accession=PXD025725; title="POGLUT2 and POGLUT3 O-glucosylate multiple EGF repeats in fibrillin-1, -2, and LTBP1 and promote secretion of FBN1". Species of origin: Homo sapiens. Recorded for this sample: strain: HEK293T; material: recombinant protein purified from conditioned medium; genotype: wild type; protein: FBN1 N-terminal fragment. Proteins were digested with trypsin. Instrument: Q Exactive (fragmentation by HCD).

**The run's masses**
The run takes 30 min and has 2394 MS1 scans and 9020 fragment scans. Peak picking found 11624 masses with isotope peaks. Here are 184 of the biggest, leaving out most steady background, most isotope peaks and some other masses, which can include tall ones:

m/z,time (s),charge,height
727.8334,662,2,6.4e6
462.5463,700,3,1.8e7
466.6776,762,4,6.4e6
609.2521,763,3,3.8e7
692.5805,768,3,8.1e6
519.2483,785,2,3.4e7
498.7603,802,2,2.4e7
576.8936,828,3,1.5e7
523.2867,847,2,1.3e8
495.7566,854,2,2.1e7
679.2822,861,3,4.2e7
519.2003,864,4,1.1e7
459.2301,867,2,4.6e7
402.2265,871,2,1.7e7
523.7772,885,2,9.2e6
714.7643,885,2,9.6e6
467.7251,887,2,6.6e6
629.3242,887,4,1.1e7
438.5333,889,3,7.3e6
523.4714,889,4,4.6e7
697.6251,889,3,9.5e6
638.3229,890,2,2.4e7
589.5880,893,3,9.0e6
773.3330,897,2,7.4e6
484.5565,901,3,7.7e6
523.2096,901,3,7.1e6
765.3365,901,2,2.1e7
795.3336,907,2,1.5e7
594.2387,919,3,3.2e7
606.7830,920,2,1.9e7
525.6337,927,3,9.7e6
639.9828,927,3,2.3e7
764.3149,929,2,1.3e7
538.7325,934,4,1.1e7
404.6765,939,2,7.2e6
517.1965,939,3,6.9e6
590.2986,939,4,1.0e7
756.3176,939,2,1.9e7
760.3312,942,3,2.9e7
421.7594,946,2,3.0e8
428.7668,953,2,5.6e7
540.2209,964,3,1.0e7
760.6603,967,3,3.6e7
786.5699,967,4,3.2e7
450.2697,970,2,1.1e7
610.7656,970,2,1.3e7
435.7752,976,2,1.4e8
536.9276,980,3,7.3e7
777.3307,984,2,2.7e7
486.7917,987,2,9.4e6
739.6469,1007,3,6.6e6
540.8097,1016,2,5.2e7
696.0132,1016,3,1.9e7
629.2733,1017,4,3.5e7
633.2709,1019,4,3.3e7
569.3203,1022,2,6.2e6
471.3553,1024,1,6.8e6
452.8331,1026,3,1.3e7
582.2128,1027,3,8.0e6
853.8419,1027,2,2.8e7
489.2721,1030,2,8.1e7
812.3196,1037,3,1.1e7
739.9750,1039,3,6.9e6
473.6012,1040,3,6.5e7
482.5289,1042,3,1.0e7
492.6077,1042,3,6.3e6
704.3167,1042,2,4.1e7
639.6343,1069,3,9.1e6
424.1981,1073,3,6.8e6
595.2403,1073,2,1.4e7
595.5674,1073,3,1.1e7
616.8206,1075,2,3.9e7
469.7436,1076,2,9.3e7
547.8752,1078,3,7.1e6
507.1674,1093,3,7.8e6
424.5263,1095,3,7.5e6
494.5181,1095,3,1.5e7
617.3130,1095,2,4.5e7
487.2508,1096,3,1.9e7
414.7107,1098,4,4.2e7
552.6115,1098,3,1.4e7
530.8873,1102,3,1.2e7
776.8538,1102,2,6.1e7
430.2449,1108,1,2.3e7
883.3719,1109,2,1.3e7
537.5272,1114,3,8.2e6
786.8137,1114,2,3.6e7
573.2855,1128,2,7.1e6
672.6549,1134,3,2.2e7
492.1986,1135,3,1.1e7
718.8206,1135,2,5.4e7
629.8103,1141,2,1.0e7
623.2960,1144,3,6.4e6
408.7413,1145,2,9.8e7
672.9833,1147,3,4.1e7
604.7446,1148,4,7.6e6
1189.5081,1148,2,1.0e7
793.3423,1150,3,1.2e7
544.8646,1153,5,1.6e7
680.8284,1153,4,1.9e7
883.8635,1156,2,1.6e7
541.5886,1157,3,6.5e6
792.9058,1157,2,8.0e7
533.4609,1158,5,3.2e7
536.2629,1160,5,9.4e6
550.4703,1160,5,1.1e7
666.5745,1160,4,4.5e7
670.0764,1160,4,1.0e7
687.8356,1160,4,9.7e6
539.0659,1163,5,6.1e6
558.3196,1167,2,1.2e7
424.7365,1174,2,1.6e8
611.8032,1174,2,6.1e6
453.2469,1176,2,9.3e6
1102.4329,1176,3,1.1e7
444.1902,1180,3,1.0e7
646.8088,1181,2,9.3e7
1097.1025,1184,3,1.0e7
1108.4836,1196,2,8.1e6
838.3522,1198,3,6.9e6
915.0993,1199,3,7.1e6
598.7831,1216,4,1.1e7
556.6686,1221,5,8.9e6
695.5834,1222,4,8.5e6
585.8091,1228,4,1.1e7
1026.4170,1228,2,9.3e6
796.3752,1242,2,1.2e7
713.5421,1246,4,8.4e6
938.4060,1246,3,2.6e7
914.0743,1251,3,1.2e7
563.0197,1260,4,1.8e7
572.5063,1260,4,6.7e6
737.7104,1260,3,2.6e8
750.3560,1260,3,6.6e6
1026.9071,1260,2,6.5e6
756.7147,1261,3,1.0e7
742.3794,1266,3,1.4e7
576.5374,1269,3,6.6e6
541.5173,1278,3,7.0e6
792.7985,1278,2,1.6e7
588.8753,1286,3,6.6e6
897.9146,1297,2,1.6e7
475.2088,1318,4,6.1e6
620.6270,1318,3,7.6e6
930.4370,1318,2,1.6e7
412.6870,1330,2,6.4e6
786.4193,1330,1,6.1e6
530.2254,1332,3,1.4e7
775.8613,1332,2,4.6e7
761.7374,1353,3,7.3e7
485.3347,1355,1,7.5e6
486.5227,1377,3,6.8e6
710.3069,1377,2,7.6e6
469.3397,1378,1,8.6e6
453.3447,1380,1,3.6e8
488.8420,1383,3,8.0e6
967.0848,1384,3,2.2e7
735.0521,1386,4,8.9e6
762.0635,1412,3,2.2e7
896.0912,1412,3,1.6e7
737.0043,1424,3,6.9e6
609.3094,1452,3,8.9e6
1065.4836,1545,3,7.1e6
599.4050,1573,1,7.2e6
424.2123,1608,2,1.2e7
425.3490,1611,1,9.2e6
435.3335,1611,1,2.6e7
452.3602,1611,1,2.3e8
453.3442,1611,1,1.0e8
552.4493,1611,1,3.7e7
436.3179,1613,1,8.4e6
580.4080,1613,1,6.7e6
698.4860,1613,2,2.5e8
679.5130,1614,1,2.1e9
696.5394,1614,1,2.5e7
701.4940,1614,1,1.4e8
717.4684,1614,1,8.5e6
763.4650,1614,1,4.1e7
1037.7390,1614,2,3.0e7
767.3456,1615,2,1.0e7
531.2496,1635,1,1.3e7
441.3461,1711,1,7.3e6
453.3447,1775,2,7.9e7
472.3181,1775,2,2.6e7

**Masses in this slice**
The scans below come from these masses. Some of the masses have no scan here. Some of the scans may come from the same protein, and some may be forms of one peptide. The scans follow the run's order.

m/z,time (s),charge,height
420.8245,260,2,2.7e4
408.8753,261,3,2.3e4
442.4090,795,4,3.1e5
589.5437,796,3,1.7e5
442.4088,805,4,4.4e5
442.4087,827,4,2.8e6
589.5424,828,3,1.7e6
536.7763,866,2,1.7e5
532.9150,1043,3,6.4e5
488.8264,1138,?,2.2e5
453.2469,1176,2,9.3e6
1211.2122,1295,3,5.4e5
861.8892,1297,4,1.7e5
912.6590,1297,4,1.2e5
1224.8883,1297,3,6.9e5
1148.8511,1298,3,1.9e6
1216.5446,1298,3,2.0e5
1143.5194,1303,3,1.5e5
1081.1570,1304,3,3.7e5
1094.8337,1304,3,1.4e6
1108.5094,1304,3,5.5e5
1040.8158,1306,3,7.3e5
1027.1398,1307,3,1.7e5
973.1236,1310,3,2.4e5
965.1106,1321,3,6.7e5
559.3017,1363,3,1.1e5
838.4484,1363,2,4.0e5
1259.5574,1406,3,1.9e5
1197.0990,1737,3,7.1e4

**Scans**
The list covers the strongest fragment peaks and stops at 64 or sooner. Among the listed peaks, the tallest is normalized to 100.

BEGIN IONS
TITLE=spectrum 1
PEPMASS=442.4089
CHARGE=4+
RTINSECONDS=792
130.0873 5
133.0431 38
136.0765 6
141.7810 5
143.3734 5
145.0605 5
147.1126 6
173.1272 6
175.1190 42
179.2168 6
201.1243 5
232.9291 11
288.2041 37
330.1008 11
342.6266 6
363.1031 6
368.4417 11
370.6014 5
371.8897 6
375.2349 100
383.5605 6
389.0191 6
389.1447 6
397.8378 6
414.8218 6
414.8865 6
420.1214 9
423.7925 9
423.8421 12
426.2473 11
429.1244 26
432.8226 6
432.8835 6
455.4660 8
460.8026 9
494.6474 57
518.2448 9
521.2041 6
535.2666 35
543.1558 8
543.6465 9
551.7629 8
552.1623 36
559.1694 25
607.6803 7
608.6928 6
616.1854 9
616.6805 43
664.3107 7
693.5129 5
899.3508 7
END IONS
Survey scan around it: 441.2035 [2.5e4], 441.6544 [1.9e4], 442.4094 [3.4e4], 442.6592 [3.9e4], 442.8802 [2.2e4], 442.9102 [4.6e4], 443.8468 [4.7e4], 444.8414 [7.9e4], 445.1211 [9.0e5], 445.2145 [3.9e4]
Annotated peaks:
mz,ion
175.1190,y1 +R
288.2041,y2 +I
375.2349,y3 +S
535.2666,y4 +C(+57.02)
664.3107,y5 +E
429.1244,b7++
494.6474,b8++ +M
552.1623,b9++ +D
616.6805,b10++ +E
518.2448,y4-NH3
420.1214,b7-H2O++
543.1558,b9-H2O++
543.6465,b9-NH3++
607.6803,b10-H2O++
173.1272,int(SI-CO)
201.1243,int(SI)
133.0431,imm C(cam)
Top candidate: DGKNC(+57.02)EDMDEC(+57.02)SIR with a calcium ion in place of two protons (+37.947 Da) (unlocalised)
Confidence in the match: 90%
From: Fibrillin-1 (FBN1, P35555)

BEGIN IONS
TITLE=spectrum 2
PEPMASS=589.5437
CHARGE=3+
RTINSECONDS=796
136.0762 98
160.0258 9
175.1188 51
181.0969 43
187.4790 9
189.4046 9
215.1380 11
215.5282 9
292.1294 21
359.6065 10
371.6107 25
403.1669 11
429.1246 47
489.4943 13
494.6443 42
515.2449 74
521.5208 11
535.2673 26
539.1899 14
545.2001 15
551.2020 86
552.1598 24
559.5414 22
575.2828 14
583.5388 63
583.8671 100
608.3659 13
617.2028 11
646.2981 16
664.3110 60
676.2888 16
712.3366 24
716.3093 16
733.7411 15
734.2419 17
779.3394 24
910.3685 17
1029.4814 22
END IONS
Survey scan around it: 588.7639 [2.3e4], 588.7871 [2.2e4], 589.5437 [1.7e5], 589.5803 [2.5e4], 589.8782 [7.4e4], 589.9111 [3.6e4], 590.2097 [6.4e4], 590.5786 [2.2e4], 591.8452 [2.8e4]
Same neutral mass as scan 1, in a different charge state and at about the same time. A modification may sit on another residue here, which would move the fragments between the two sites. The peaks in common include that scan's b7++, b8++, b9++, y1, y4 and y5.
Annotated peaks:
mz,ion
175.1188,y1 +R
535.2673,y4 +C(+57.02)SI
664.3110,y5 +E
779.3394,y6 +D
910.3685,y7 +M
733.7411,y11++
489.4943,y11+++
551.2020,y13+++ +GK
371.6107,b6++
429.1246,b7++ +D
494.6443,b8++ +M
552.1598,b9++ +D
646.2981,y5-H2O
583.5388,parent-H2O+++
583.8671,parent-NH3+++
734.2419,y11++ isotope
Top candidate: DGKNC(+57.02)EDMDEC(+57.02)SIR + a calcium ion in place of two protons (+37.947 Da) (site open)
Confidence in the match: 90%
From: Fibrillin-1 (FBN1, P35555)

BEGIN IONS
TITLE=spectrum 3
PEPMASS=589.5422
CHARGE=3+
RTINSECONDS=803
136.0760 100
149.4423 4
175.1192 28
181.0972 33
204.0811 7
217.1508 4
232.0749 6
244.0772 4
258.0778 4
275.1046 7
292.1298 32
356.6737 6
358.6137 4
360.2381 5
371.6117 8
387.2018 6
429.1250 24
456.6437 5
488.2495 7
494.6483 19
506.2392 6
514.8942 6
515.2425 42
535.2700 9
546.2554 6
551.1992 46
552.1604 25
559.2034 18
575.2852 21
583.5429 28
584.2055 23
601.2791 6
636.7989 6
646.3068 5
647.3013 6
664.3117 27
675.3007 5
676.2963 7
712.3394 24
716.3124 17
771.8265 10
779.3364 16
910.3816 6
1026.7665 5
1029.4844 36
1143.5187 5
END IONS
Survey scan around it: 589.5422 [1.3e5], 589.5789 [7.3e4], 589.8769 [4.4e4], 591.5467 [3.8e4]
Annotated peaks:
mz,ion
175.1192,y1 +R
535.2700,y4 +C(+57.02)SI
664.3117,y5 +E
779.3364,y6 +D
910.3816,y7 +M
371.6117,b6++
429.1250,b7++ +D
494.6483,b8++ +M
552.1604,b9++ +D
646.3068,y5-H2O
583.5429,parent-H2O+++
Top candidate: DGKNC(+57.02)EDMDEC(+57.02)SIR, carrying a calcium ion in place of two protons (+37.947 Da) at an undetermined site
Confidence in the match: 40%
Lower-ranked matches: something else (prob. 60%)
From: Fibrillin-1 (FBN1, P35555), if the peptide is right

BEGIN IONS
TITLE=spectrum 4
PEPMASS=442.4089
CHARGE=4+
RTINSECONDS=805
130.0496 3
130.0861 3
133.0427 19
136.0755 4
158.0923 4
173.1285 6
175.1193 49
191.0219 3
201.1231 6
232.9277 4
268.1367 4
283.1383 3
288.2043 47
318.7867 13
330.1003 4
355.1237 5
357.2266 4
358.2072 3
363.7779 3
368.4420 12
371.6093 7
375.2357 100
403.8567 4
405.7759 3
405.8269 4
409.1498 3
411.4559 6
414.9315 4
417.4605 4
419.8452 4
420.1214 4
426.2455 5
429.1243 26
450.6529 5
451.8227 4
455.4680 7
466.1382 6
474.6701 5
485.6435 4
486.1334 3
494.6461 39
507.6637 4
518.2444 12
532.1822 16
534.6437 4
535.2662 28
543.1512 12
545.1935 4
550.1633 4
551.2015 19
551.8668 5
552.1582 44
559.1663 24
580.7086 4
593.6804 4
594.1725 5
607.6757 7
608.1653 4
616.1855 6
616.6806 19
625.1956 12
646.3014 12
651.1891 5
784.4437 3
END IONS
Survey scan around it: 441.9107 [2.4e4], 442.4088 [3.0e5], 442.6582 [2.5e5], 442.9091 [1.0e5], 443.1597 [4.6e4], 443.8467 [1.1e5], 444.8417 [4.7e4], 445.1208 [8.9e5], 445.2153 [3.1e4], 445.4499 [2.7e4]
The same precursor as scan 1 and at about the same time. A modification may sit on another residue here, which would move the fragments between the two sites. The peaks in common include scan 1's b9++, b10++, y1, y2, y3 and y4.
Annotated peaks:
mz,ion
175.1193,y1 +R
288.2043,y2 +I
375.2357,y3 +S
535.2662,y4 +C(+57.02)
268.1367,y4++
409.1498,y6++ +D(+37.95)E
474.6701,y7++ +M
532.1822,y8++ +D
551.2015,y13+++
552.1582,b9++
616.6806,b10++ +E
158.0923,y1-NH3
357.2266,y3-H2O
358.2072,y3-NH3
518.2444,y4-NH3
646.3014,y5-H2O
283.1383,b3-H2O
543.1512,b9-H2O++
607.6757,b10-H2O++
608.1653,b10-NH3++
173.1285,int(SI-CO)
201.1231,int(SI)
133.0427,imm C(cam)
Top candidate: DGKNC(+57.02)EDMDEC(+57.02)SIR with a calcium ion in place of two protons (+37.947 Da); the site is not settled
Confidence in the match: 90%
From: Fibrillin-1 (FBN1, P35555)

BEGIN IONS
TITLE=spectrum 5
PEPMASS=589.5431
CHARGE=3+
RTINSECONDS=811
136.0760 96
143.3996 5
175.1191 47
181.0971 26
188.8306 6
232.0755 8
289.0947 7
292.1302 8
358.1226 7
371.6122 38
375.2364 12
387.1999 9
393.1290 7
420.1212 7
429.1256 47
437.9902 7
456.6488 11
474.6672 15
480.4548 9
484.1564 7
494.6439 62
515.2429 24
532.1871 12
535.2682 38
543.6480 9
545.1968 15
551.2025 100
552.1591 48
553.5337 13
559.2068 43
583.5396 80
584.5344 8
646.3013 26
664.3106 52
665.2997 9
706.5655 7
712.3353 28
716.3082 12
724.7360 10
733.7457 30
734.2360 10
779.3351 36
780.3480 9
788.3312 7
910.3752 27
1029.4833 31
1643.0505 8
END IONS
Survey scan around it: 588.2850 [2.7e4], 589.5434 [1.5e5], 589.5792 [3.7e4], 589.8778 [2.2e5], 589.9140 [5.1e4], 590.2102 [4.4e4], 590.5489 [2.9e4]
Same neutral mass as scan 1, in a different charge state and at about the same time. A modification may sit on another residue here, which would move the fragments between the two sites. The peaks in common include that scan's b7++, b8++, b9++, y1, y3, y4 and y5.
Annotated peaks:
mz,ion
175.1191,y1 +R
375.2364,y3 +SI
535.2682,y4 +C(+57.02)
664.3106,y5 +E
779.3351,y6 +D
910.3752,y7 +M
532.1871,y8++ +D(+37.95)
733.7457,y11++ +NC(+57.02)E
551.2025,y13+++ +GK
429.1256,b7++
494.6439,b8++ +M
552.1591,b9++ +D
646.3013,y5-H2O
724.7360,y11-H2O++
420.1212,b7-H2O++
543.6480,b9-NH3++
583.5396,parent-H2O+++
Top candidate: DGKNC(+57.02)EDMDEC(+57.02)SIR and a calcium ion in place of two protons (+37.947 Da), position not fixed by the fragments
Confidence in the match: 90%
From: Fibrillin-1 (FBN1, P35555)

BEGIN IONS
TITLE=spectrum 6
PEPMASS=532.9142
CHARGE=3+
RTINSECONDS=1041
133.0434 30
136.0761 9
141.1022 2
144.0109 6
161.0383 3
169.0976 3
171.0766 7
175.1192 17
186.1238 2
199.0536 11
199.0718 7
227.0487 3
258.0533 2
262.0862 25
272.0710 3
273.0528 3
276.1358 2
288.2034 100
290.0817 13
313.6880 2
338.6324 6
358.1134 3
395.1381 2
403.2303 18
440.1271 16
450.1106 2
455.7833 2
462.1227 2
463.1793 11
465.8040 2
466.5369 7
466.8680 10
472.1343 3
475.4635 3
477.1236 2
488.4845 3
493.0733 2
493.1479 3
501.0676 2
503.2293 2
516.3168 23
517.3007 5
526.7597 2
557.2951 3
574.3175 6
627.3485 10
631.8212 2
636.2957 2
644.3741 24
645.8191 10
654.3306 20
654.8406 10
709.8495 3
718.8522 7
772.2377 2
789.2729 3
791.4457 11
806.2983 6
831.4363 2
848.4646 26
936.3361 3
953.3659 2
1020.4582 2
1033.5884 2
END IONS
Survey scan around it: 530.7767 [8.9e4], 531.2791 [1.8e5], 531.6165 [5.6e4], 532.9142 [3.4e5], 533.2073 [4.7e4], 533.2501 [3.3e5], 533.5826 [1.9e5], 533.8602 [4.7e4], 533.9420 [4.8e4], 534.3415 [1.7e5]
Annotated peaks:
mz,ion
175.1192,y1 +R
288.2034,y2 +L
403.2303,y3 +D
516.3168,y4 +L
644.3741,y5 +Q
791.4457,y6 +F
848.4646,y7 +G
1033.5884,y8 +K(+57.02)
517.3007,y8++
574.3175,y9++ +N
654.3306,y10++ +C(+57.02)
718.8522,y11++ +E
290.0817,b2 +C(+57.02)E
450.1106,b3 +C(+57.02)
806.2983,b6 +NK(+57.02)G
953.3659,b7 +F
627.3485,y5-NH3
313.6880,y5-H2O++
831.4363,y7-NH3
645.8191,y10-NH3++
709.8495,y11-H2O++
272.0710,b2-H2O
789.2729,b6-NH3
395.1381,b6-NH3++
936.3361,b7-NH3
133.0434,a1
262.0862,a2
276.1358,int(FQ)
Top candidate: C(+57.02)EC(+57.02)NK(+57.02)GFQLDLR
Confidence in the match: 90%
From: Fibrillin-1 (FBN1, P35555)

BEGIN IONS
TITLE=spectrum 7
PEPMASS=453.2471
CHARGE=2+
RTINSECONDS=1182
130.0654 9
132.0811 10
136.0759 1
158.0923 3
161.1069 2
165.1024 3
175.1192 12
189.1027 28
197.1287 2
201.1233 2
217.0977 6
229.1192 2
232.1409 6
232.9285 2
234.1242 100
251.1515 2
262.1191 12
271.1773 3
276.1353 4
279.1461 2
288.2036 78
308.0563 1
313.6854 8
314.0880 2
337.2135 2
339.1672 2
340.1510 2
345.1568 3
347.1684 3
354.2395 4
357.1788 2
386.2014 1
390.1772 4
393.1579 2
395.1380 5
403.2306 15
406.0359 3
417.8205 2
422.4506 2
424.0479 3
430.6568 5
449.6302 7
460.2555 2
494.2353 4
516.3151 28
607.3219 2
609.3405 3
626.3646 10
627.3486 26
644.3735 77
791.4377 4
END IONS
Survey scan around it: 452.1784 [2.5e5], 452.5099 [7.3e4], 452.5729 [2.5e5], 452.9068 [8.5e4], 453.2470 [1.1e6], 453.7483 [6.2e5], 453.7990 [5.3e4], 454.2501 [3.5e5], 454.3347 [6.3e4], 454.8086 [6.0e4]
Against scan 6, this peptide measures about 691.24 Da lighter. The peaks in common include that scan's y1, y2, y3, y4, y5 and y6. Moved by the same mass: that scan's b7 to 262.1191 (b2 here).
Annotated peaks:
mz,ion
175.1192,y1 +R
288.2036,y2 +L
403.2306,y3 +D
516.3151,y4 +L
644.3735,y5 +Q
791.4377,y6 +F
262.1191,b2 +(+57.02)-GF
390.1772,b3 +Q
158.0923,y1-NH3
271.1773,y2-NH3
386.2014,y3-NH3
626.3646,y5-H2O
627.3486,y5-NH3
313.6854,y5-H2O++
234.1242,a2
201.1233,int(LD-CO)
229.1192,int(LD)
276.1353,int(FQ)
357.1788,int(QLD)
Top candidate: (+57.02)-GFQLDLR
Confidence in the match: 85%
Lower-ranked matches: something else (prob. 15%)
From: Fibrillin-1 (FBN1, P35555)

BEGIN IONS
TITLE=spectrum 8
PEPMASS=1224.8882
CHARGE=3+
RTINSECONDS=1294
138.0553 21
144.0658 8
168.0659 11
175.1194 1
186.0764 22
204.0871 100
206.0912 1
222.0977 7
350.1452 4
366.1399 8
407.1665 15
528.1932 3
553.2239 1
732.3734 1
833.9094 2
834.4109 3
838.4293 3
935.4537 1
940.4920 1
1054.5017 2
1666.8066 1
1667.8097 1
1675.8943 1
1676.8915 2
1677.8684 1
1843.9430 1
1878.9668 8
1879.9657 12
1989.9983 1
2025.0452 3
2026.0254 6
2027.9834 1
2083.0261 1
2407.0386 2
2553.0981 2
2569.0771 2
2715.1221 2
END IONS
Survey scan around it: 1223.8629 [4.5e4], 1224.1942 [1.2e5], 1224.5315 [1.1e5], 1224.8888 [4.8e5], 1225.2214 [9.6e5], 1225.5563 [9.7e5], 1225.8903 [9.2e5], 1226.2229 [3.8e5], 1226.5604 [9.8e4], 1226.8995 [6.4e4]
Annotated peaks:
mz,ion
175.1194,y1 +R
838.4293,y6
1054.5017,y8 +TD
732.3734,y12++
935.4537,y7-H2O
138.0553,ox HexNAc fragment
144.0658,ox HexNAc fragment
168.0659,ox HexNAc-2H2O
186.0764,ox HexNAc-H2O
204.0871,ox HexNAc
366.1399,ox HexHexNAc
528.1932,ox Hex2HexNAc
1675.8943,Y0
1878.9668,Y1
2025.0452,Y1+Fuc
1676.8915,Y0 isotope
1879.9657,Y1 isotope
Top candidate: VLPVNVTDYC(+57.02)QLVR plus an N-glycan near 1997 Da; its composition is open
Confidence in the match: 90%
From: Fibrillin-1 (FBN1, P35555)

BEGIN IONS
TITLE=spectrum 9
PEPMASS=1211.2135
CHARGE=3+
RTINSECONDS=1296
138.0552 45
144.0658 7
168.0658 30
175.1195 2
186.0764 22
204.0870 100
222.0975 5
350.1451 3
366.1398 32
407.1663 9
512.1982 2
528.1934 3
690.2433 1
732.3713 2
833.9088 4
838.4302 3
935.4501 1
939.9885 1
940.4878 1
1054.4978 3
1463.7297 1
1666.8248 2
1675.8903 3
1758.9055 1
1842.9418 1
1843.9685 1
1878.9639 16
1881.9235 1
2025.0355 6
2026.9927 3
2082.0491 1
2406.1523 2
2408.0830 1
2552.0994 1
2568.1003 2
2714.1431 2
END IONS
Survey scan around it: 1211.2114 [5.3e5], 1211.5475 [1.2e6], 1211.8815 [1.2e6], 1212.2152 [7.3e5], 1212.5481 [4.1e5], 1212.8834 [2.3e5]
Annotated peaks:
mz,ion
175.1195,y1 +R
838.4302,y6
1054.4978,y8 +TD
1463.7297,y12
732.3713,y12++
935.4501,y7-H2O
138.0552,ox HexNAc fragment
144.0658,ox HexNAc fragment
168.0658,ox HexNAc-2H2O
186.0764,ox HexNAc-H2O
204.0870,ox HexNAc
366.1398,ox HexHexNAc
512.1982,ox HexHexNAcFuc
528.1934,ox Hex2HexNAc
939.9885,Y1++
1675.8903,Y0
1878.9639,Y1
2025.0355,Y1+Fuc
2082.0491,Y2
2406.1523,Y4
940.4878,Y1++ isotope
Top candidate: VLPVNVTDYC(+57.02)QLVR with an N-glycan of about 1956 Da, composition not settled
Confidence in the match: 90%
From: Fibrillin-1 (FBN1, P35555)

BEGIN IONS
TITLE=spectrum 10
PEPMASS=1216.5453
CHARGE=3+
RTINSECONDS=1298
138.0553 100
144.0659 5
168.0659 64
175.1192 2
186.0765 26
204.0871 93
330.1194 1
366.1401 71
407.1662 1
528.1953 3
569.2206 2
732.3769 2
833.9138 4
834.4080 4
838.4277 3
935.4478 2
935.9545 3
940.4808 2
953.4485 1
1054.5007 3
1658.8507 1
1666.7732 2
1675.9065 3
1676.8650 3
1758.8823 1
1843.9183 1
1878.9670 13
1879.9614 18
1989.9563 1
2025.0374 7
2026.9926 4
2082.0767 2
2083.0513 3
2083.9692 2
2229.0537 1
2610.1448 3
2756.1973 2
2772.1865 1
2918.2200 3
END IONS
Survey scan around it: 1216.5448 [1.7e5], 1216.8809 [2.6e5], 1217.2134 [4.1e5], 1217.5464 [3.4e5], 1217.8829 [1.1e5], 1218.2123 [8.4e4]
Annotated peaks:
mz,ion
175.1192,y1 +R
838.4277,y6
953.4485,y7 +D
1054.5007,y8 +T
732.3769,y12++
935.4478,y7-H2O
138.0553,ox HexNAc fragment
144.0659,ox HexNAc fragment
168.0659,ox HexNAc-2H2O
186.0765,ox HexNAc-H2O
204.0871,ox HexNAc
366.1401,ox HexHexNAc
528.1953,ox Hex2HexNAc
1675.9065,Y0
1878.9670,Y1
2025.0374,Y1+Fuc
2082.0767,Y2
1879.9614,Y1 isotope
Top candidate: VLPVN(+1971.72)VTDYC(+57.02)QLVR
Confidence in the match: 90%
From: Fibrillin-1 (FBN1, P35555)

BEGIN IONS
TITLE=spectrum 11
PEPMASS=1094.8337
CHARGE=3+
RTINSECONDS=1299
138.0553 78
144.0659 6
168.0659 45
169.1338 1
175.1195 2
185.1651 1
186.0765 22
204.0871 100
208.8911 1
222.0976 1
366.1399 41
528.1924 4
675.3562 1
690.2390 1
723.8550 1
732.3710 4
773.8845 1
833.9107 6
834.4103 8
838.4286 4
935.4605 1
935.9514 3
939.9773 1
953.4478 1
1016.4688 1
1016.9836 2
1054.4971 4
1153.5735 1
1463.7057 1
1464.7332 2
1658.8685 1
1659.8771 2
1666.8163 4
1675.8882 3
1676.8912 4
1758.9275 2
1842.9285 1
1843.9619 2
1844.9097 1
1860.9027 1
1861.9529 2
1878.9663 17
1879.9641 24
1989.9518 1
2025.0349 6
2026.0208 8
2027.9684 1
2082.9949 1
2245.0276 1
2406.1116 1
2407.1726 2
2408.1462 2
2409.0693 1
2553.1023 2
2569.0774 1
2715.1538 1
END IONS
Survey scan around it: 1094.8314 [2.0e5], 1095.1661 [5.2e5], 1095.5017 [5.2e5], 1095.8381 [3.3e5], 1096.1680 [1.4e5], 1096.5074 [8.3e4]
Annotated peaks:
mz,ion
175.1195,y1 +R
675.3562,y5
838.4286,y6 +Y
953.4478,y7 +D
1054.4971,y8 +T
1153.5735,y9 +V
1463.7057,y12 +PVN
732.3710,y12++
723.8550,y12-NH3++
185.1651,a2
138.0553,ox HexNAc fragment
144.0659,ox HexNAc fragment
168.0659,ox HexNAc-2H2O
186.0765,ox HexNAc-H2O
204.0871,ox HexNAc
366.1399,ox HexHexNAc
528.1924,ox Hex2HexNAc
939.9773,Y1++
1675.8882,Y0
1878.9663,Y1
2025.0349,Y1+Fuc
2406.1116,Y4
1676.8912,Y0 isotope
1879.9641,Y1 isotope
Top candidate: VLPVN(+1606.59)VTDYC(+57.02)QLVR
Confidence in the match: 90%
From: Fibrillin-1 (FBN1, P35555)

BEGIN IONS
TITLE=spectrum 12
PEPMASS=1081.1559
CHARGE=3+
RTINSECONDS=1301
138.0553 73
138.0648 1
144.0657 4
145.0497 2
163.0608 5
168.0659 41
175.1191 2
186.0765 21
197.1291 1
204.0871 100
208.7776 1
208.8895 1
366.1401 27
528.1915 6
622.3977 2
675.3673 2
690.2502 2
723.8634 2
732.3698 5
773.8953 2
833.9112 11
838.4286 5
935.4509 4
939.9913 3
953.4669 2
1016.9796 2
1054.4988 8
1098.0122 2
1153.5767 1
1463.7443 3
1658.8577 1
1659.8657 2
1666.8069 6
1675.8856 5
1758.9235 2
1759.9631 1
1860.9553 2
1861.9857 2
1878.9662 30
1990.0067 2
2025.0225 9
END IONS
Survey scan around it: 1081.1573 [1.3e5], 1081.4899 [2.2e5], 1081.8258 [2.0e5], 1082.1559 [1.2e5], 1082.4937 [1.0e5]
Annotated peaks:
mz,ion
175.1191,y1 +R
675.3673,y5
838.4286,y6 +Y
953.4669,y7 +D
1054.4988,y8 +T
1153.5767,y9 +V
1463.7443,y12 +PVN
732.3698,y12++
622.3977,b6
935.4509,y7-H2O
723.8634,y12-NH3++
138.0553,ox HexNAc fragment
144.0657,ox HexNAc fragment
168.0659,ox HexNAc-2H2O
186.0765,ox HexNAc-H2O
204.0871,ox HexNAc
366.1401,ox HexHexNAc
528.1915,ox Hex2HexNAc
939.9913,Y1++
1675.8856,Y0
1878.9662,Y1
2025.0225,Y1+Fuc
197.1291,int(PV)
Top candidate: VLPVN(+1565.56)VTDYC(+57.02)QLVR
Confidence in the match: 90%
From: Fibrillin-1 (FBN1, P35555)

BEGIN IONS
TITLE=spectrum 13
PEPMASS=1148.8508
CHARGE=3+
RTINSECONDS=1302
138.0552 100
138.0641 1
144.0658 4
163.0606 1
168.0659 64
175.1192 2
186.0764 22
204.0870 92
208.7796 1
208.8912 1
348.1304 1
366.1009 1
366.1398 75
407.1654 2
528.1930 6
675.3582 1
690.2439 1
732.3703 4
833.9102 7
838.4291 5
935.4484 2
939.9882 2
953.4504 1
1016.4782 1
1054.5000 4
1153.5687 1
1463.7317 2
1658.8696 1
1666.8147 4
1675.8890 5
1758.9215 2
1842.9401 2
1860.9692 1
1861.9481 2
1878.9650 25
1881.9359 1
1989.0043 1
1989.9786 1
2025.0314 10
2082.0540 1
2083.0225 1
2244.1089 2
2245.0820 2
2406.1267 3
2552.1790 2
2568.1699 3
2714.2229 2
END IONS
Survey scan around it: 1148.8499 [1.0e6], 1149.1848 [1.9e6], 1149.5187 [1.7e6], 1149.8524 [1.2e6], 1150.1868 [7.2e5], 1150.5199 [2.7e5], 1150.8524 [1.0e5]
Annotated peaks:
mz,ion
175.1192,y1 +R
675.3582,y5
838.4291,y6 +Y
953.4504,y7 +D
1054.5000,y8 +T
1153.5687,y9 +V
1463.7317,y12 +PVN
732.3703,y12++
935.4484,y7-H2O
138.0552,ox HexNAc fragment
144.0658,ox HexNAc fragment
168.0659,ox HexNAc-2H2O
186.0764,ox HexNAc-H2O
204.0870,ox HexNAc
366.1398,ox HexHexNAc
528.1930,ox Hex2HexNAc
939.9882,Y1++
1675.8890,Y0
1878.9650,Y1
2025.0314,Y1+Fuc
2082.0540,Y2
2244.1089,Y3
Top candidate: VLPVN(+1768.64)VTDYC(+57.02)QLVR
Confidence in the match: 90%
From: Fibrillin-1 (FBN1, P35555)

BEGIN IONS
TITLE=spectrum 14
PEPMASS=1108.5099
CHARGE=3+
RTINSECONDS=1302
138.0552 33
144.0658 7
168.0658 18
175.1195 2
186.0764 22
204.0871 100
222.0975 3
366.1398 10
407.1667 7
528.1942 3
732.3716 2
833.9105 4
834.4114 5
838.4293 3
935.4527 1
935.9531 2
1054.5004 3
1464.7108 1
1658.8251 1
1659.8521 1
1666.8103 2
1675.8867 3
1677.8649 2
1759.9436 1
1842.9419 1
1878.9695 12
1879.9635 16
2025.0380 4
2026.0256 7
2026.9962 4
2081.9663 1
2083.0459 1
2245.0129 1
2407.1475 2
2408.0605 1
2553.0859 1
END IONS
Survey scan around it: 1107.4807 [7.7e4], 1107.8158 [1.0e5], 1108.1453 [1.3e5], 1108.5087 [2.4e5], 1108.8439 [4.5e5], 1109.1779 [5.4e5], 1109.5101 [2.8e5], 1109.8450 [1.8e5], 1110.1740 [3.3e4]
Annotated peaks:
mz,ion
175.1195,y1 +R
838.4293,y6
1054.5004,y8 +TD
732.3716,y12++
935.4527,y7-H2O
138.0552,ox HexNAc fragment
144.0658,ox HexNAc fragment
168.0658,ox HexNAc-2H2O
186.0764,ox HexNAc-H2O
204.0871,ox HexNAc
366.1398,ox HexHexNAc
528.1942,ox Hex2HexNAc
1675.8867,Y0
1878.9695,Y1
2025.0380,Y1+Fuc
1879.9635,Y1 isotope
2026.0256,Y1+Fuc isotope
Top candidate: VLPVN(+1647.61)VTDYC(+57.02)QLVR
Confidence in the match: 90%
From: Fibrillin-1 (FBN1, P35555)

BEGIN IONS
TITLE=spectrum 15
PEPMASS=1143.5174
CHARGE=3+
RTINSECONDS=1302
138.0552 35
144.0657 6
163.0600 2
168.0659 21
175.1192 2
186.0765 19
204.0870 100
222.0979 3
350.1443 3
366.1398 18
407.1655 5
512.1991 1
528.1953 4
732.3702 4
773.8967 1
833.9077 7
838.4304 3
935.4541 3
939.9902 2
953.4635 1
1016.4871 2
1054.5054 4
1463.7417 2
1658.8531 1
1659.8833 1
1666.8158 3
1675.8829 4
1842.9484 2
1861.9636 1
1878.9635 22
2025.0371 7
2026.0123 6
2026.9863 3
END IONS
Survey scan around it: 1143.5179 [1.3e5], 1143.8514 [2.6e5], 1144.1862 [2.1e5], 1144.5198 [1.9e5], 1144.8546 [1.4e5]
Annotated peaks:
mz,ion
175.1192,y1 +R
838.4304,y6
953.4635,y7 +D
1054.5054,y8 +T
1463.7417,y12
732.3702,y12++
935.4541,y7-H2O
138.0552,ox HexNAc fragment
144.0657,ox HexNAc fragment
168.0659,ox HexNAc-2H2O
186.0765,ox HexNAc-H2O
204.0870,ox HexNAc
366.1398,ox HexHexNAc
512.1991,ox HexHexNAcFuc
528.1953,ox Hex2HexNAc
939.9902,Y1++
1675.8829,Y0
1878.9635,Y1
2025.0371,Y1+Fuc
Top candidate: VLPVNVTDYC(+57.02)QLVR, glycosylated (about 1753 Da of glycan, composition uncertain)
Confidence in the match: 90%
From: Fibrillin-1 (FBN1, P35555)

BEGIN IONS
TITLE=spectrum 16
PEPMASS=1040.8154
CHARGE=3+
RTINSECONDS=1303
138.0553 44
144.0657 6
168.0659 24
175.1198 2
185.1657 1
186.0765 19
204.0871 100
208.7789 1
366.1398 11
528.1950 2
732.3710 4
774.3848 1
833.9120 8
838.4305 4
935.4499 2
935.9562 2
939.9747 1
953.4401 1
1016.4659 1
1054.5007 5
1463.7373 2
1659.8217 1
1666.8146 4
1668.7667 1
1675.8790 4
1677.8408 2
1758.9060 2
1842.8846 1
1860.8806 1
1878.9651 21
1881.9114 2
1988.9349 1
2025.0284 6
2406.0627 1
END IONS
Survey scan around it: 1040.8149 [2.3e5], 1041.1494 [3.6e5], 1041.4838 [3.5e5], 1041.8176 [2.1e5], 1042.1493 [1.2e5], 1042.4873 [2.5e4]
Annotated peaks:
mz,ion
175.1198,y1 +R
838.4305,y6
1054.5007,y8 +TD
1463.7373,y12
732.3710,y12++
935.4499,y7-H2O
185.1657,a2
138.0553,ox HexNAc fragment
144.0657,ox HexNAc fragment
168.0659,ox HexNAc-2H2O
186.0765,ox HexNAc-H2O
204.0871,ox HexNAc
366.1398,ox HexHexNAc
528.1950,ox Hex2HexNAc
1675.8790,Y0
1878.9651,Y1
2025.0284,Y1+Fuc
Top candidate: VLPVN(+1444.53)VTDYC(+57.02)QLVR
Confidence in the match: 90%
From: Fibrillin-1 (FBN1, P35555)

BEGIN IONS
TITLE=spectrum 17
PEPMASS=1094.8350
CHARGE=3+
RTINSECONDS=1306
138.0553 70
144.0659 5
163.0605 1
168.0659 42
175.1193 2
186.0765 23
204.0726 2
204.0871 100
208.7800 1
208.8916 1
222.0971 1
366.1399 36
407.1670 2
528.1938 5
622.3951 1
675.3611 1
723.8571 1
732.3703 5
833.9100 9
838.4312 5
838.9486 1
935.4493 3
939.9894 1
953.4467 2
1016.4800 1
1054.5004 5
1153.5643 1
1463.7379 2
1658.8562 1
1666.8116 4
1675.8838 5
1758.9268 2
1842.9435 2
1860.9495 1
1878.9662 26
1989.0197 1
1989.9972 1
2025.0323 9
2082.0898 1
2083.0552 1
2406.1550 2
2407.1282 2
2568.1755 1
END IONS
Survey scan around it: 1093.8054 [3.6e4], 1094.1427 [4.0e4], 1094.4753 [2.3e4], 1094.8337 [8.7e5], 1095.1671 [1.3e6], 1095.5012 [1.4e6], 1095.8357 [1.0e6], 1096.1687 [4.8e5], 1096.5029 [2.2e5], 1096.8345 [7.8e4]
Annotated peaks:
mz,ion
175.1193,y1 +R
675.3611,y5
838.4312,y6 +Y
953.4467,y7 +D
1054.5004,y8 +T
1153.5643,y9 +V
1463.7379,y12 +PVN
732.3703,y12++
622.3951,b6
935.4493,y7-H2O
723.8571,y12-NH3++
138.0553,ox HexNAc fragment
144.0659,ox HexNAc fragment
168.0659,ox HexNAc-2H2O
186.0765,ox HexNAc-H2O
204.0871,ox HexNAc
366.1399,ox HexHexNAc
528.1938,ox Hex2HexNAc
939.9894,Y1++
1675.8838,Y0
1878.9662,Y1
2025.0323,Y1+Fuc
2406.1550,Y4
2568.1755,Y5
Top candidate: VLPVN(+1606.59)VTDYC(+57.02)QLVR
Confidence in the match: 90%
From: Fibrillin-1 (FBN1, P35555)

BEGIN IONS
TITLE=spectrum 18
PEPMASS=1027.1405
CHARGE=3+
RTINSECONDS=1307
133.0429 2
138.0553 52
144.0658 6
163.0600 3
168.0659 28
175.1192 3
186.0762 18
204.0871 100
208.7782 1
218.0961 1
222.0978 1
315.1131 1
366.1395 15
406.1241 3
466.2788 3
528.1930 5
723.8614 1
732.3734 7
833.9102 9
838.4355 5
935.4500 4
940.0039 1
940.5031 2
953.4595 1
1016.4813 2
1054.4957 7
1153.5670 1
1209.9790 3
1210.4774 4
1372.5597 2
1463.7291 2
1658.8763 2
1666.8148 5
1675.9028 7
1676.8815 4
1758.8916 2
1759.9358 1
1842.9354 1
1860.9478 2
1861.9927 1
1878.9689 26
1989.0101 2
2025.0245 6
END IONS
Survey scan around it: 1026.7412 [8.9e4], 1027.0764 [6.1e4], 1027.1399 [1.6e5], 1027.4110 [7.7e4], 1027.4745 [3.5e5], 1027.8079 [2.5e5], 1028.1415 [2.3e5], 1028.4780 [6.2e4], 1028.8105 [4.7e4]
Annotated peaks:
mz,ion
175.1192,y1 +R
838.4355,y6
953.4595,y7 +D
1054.4957,y8 +T
1153.5670,y9 +V
1463.7291,y12 +PVN
732.3734,y12++
935.4500,y7-H2O
723.8614,y12-NH3++
138.0553,ox HexNAc fragment
144.0658,ox HexNAc fragment
168.0659,ox HexNAc-2H2O
186.0762,ox HexNAc-H2O
204.0871,ox HexNAc
366.1395,ox HexHexNAc
528.1930,ox Hex2HexNAc
940.0039,Y1++
1675.9028,Y0
1878.9689,Y1
2025.0245,Y1+Fuc
133.0429,imm C(cam)
940.5031,Y1++ isotope
Top candidate: VLPVN(+1403.51)VTDYC(+57.02)QLVR
Confidence in the match: 90%
From: Fibrillin-1 (FBN1, P35555)

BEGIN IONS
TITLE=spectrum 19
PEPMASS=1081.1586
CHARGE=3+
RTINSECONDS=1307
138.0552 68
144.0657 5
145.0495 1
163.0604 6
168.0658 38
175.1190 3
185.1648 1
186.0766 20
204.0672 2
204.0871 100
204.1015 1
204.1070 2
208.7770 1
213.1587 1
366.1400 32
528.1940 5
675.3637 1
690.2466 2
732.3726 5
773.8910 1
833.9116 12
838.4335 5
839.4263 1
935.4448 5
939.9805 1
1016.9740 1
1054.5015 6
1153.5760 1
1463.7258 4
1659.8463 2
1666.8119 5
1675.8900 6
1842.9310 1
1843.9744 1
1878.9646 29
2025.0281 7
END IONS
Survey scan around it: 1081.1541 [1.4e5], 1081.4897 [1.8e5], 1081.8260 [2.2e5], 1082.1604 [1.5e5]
Annotated peaks:
mz,ion
175.1190,y1 +R
675.3637,y5
838.4335,y6 +Y
1054.5015,y8 +TD
1153.5760,y9 +V
1463.7258,y12 +PVN
732.3726,y12++
213.1587,b2 +VL
935.4448,y7-H2O
185.1648,a2
138.0552,ox HexNAc fragment
144.0657,ox HexNAc fragment
168.0658,ox HexNAc-2H2O
186.0766,ox HexNAc-H2O
204.0871,ox HexNAc
366.1400,ox HexHexNAc
528.1940,ox Hex2HexNAc
939.9805,Y1++
1675.8900,Y0
1878.9646,Y1
2025.0281,Y1+Fuc
Top candidate: VLPVN(+1565.56)VTDYC(+57.02)QLVR
Confidence in the match: 90%
From: Fibrillin-1 (FBN1, P35555)

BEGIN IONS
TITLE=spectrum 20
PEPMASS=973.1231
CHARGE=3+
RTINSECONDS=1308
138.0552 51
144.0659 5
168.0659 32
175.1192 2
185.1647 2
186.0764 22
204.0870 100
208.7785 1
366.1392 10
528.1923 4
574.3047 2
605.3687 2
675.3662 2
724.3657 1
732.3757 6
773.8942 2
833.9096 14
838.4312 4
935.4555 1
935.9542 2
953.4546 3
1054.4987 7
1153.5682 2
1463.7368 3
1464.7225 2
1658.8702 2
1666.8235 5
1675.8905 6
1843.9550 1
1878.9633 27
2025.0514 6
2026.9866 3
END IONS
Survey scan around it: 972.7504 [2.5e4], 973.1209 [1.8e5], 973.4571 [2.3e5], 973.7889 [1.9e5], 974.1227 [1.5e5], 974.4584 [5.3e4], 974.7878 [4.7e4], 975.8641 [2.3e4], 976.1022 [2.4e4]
Annotated peaks:
mz,ion
175.1192,y1 +R
675.3662,y5
838.4312,y6 +Y
953.4546,y7 +D
1054.4987,y8 +T
1153.5682,y9 +V
1463.7368,y12 +PVN
732.3757,y12++
935.4555,y7-H2O
605.3687,b6-NH3
185.1647,a2
138.0552,ox HexNAc fragment
144.0659,ox HexNAc fragment
168.0659,ox HexNAc-2H2O
186.0764,ox HexNAc-H2O
204.0870,ox HexNAc
366.1392,ox HexHexNAc
528.1923,ox Hex2HexNAc
1675.8905,Y0
1878.9633,Y1
2025.0514,Y1+Fuc
Top candidate: VLPVNVTDYC(+57.02)QLVR, glycosylated (about 1241 Da of glycan, composition uncertain)
Confidence in the match: 90%
From: Fibrillin-1 (FBN1, P35555)

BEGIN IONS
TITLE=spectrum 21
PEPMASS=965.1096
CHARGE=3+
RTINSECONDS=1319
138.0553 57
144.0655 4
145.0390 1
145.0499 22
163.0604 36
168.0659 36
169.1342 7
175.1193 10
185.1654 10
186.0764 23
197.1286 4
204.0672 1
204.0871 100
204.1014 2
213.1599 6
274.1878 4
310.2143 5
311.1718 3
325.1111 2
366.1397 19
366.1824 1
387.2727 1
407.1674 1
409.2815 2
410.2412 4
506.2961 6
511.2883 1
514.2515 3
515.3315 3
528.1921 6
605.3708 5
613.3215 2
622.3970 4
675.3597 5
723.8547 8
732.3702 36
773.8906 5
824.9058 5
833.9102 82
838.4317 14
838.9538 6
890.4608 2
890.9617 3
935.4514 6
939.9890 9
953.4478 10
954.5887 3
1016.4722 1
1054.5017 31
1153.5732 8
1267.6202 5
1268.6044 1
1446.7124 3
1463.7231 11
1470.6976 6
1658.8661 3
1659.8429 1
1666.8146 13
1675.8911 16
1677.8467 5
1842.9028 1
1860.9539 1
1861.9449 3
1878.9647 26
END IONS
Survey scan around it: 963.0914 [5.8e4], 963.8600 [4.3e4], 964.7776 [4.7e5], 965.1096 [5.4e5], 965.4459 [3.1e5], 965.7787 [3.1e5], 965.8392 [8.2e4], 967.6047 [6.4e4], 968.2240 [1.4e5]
Annotated peaks:
mz,ion
175.1193,y1 +R
274.1878,y2 +V
387.2727,y3 +L
515.3315,y4 +Q
675.3597,y5 +C(+57.02)
838.4317,y6 +Y
953.4478,y7 +D
1054.5017,y8 +T
1153.5732,y9 +V
1267.6202,y10 +N
1463.7231,y12 +PV
732.3702,y12++
213.1599,b2 +VL
310.2143,b3 +P
409.2815,b4 +V
622.3970,b6 +NV
935.4514,y7-H2O
1446.7124,y12-NH3
723.8547,y12-NH3++
506.2961,b5-NH3
605.3708,b6-NH3
185.1654,a2
138.0553,ox HexNAc fragment
144.0655,ox HexNAc fragment
168.0659,ox HexNAc-2H2O
186.0764,ox HexNAc-H2O
204.0871,ox HexNAc
366.1397,ox HexHexNAc
528.1921,ox Hex2HexNAc
939.9890,Y1++
1675.8911,Y0
1878.9647,Y1
169.1342,int(PV-CO)
197.1286,int(PV)
311.1718,int(PVN)
410.2412,int(PVNV)
511.2883,int(PVNVT)
Top candidate: VLPVN(+1216.42)VTDYC(+57.02)QLVR picked at isotope +1
Confidence in the match: 90%
From: Fibrillin-1 (FBN1, P35555)

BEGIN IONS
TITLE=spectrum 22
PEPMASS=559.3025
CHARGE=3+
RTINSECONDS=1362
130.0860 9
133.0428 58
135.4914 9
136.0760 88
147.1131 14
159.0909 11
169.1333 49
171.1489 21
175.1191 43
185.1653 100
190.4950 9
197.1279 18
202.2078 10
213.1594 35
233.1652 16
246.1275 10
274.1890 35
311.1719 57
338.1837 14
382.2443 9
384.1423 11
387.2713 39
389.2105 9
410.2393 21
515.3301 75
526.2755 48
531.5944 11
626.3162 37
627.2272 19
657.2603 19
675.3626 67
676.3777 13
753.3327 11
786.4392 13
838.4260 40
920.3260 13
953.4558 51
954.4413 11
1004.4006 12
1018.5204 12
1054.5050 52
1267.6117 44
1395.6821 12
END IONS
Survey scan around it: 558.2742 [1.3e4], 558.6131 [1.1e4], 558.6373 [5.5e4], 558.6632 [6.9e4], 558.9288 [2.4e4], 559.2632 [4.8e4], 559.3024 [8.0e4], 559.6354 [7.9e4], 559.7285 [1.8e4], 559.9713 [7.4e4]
Annotated peaks:
mz,ion
175.1191,y1 +R
274.1890,y2 +V
387.2713,y3 +L
515.3301,y4 +Q
675.3626,y5 +C(+57.02)
338.1837,y5++
838.4260,y6 +Y
953.4558,y7 +D
1054.5050,y8 +T
1267.6117,y10 +NV
526.2755,y13+++ +LPV
213.1594,b2 +VL
185.1653,a2
169.1333,int(PV-CO)
197.1279,int(PV)
311.1719,int(PVN)
410.2393,int(PVNV)
626.3162,int(PVNVTD)
133.0428,imm C(cam)
136.0760,imm Y
Top candidate: VLPVNVTDYC(+57.02)QLVR
Confidence in the match: 99%
From: Fibrillin-1 (FBN1, P35555)

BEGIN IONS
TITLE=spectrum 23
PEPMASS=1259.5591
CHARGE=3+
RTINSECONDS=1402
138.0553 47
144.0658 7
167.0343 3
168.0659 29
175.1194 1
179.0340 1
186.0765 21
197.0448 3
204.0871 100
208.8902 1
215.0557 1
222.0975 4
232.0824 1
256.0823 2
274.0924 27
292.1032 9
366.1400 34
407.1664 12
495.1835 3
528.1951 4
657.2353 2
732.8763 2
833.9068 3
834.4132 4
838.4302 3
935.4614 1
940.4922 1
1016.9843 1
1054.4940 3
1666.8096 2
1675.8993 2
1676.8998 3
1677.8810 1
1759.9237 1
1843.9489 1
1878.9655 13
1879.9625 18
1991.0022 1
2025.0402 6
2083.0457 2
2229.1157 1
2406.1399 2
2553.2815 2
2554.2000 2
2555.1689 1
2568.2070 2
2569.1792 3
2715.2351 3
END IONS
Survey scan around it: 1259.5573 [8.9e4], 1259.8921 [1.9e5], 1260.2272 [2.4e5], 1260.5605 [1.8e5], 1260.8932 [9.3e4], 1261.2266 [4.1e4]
Annotated peaks:
mz,ion
175.1194,y1 +R
838.4302,y6
1054.4940,y8 +TD
138.0553,ox HexNAc fragment
144.0658,ox HexNAc fragment
168.0659,ox HexNAc-2H2O
186.0765,ox HexNAc-H2O
204.0871,ox HexNAc
274.0924,ox NeuAc-H2O
292.1032,ox NeuAc
366.1400,ox HexHexNAc
528.1951,ox Hex2HexNAc
657.2353,ox HexHexNAcNeuAc
1675.8993,Y0
1878.9655,Y1
2025.0402,Y1+Fuc
2406.1399,Y4
2568.2070,Y5
1676.8998,Y0 isotope
1879.9625,Y1 isotope
Top candidate: VLPVN(+2100.76)VTDYC(+57.02)QLVR
Confidence in the match: 90%
From: Fibrillin-1 (FBN1, P35555)

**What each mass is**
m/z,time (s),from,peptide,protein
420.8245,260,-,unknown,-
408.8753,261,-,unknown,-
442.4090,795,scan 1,"DGKNC(+57.02)EDMDEC(+57.02)SIR plus a calcium ion in place of two protons (+37.947 Da), site not determined",FBN1
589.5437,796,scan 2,DGKNC(+57.02)EDMDEC(+57.02)SIR with a calcium ion in place of two protons (+37.947 Da); the site is not settled,FBN1
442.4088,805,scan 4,"DGKNC(+57.02)EDMDEC(+57.02)SIR, carrying a calcium ion in place of two protons (+37.947 Da) at an undetermined site",FBN1
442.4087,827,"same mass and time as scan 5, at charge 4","DGKNC(+57.02)EDMDEC(+57.02)SIR and a calcium ion in place of two protons (+37.947 Da), position not fixed by the fragments",FBN1
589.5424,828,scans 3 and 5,"DGKNC(+57.02)EDMDEC(+57.02)SIR, carrying a calcium ion in place of two protons (+37.947 Da) at an undetermined site",FBN1
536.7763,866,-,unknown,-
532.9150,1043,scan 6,C(+57.02)EC(+57.02)NK(+57.02)GFQLDLR,FBN1
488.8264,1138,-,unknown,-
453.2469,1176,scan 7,(+57.02)-GFQLDLR,FBN1
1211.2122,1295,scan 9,"VLPVNVTDYC(+57.02)QLVR with an N-glycan of about 1956 Da, composition not settled",FBN1
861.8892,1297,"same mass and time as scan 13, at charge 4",VLPVN(+1768.64)VTDYC(+57.02)QLVR,FBN1
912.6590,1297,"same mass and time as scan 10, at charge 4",VLPVN(+1971.72)VTDYC(+57.02)QLVR,FBN1
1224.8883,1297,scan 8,VLPVNVTDYC(+57.02)QLVR plus an N-glycan near 1997 Da; its composition is open,FBN1
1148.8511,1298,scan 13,VLPVN(+1768.64)VTDYC(+57.02)QLVR,FBN1
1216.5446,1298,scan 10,VLPVN(+1971.72)VTDYC(+57.02)QLVR,FBN1
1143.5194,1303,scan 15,"VLPVNVTDYC(+57.02)QLVR, glycosylated (about 1753 Da of glycan, composition uncertain)",FBN1
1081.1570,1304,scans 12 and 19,VLPVN(+1565.56)VTDYC(+57.02)QLVR,FBN1
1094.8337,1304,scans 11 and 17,VLPVN(+1606.59)VTDYC(+57.02)QLVR,FBN1
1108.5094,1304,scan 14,VLPVN(+1647.61)VTDYC(+57.02)QLVR,FBN1
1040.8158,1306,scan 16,VLPVN(+1444.53)VTDYC(+57.02)QLVR,FBN1
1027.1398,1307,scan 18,VLPVN(+1403.51)VTDYC(+57.02)QLVR,FBN1
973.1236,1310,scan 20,VLPVNVTDYC(+57.02)QLVR plus an N-glycan near 1241 Da; its composition is open,FBN1
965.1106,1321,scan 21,VLPVN(+1216.42)VTDYC(+57.02)QLVR picked at isotope +1,FBN1
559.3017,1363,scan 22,VLPVNVTDYC(+57.02)QLVR,FBN1
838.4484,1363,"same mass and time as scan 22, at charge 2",VLPVNVTDYC(+57.02)QLVR,FBN1
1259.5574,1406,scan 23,VLPVN(+2100.76)VTDYC(+57.02)QLVR,FBN1
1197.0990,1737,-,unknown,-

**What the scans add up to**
- Scans 1, 2, 4, 5, 6, 7, 8, 9, 10, 11, 12, 13, 14, 15, 16, 17, 18, 19, 20, 21, 22 and 23: 4 peptides of Fibrillin-1 (FBN1, P35555). These scans cover residues 444-457, 474-485 and 566-579 of its 2871 residues. Scan 3 may belong here too.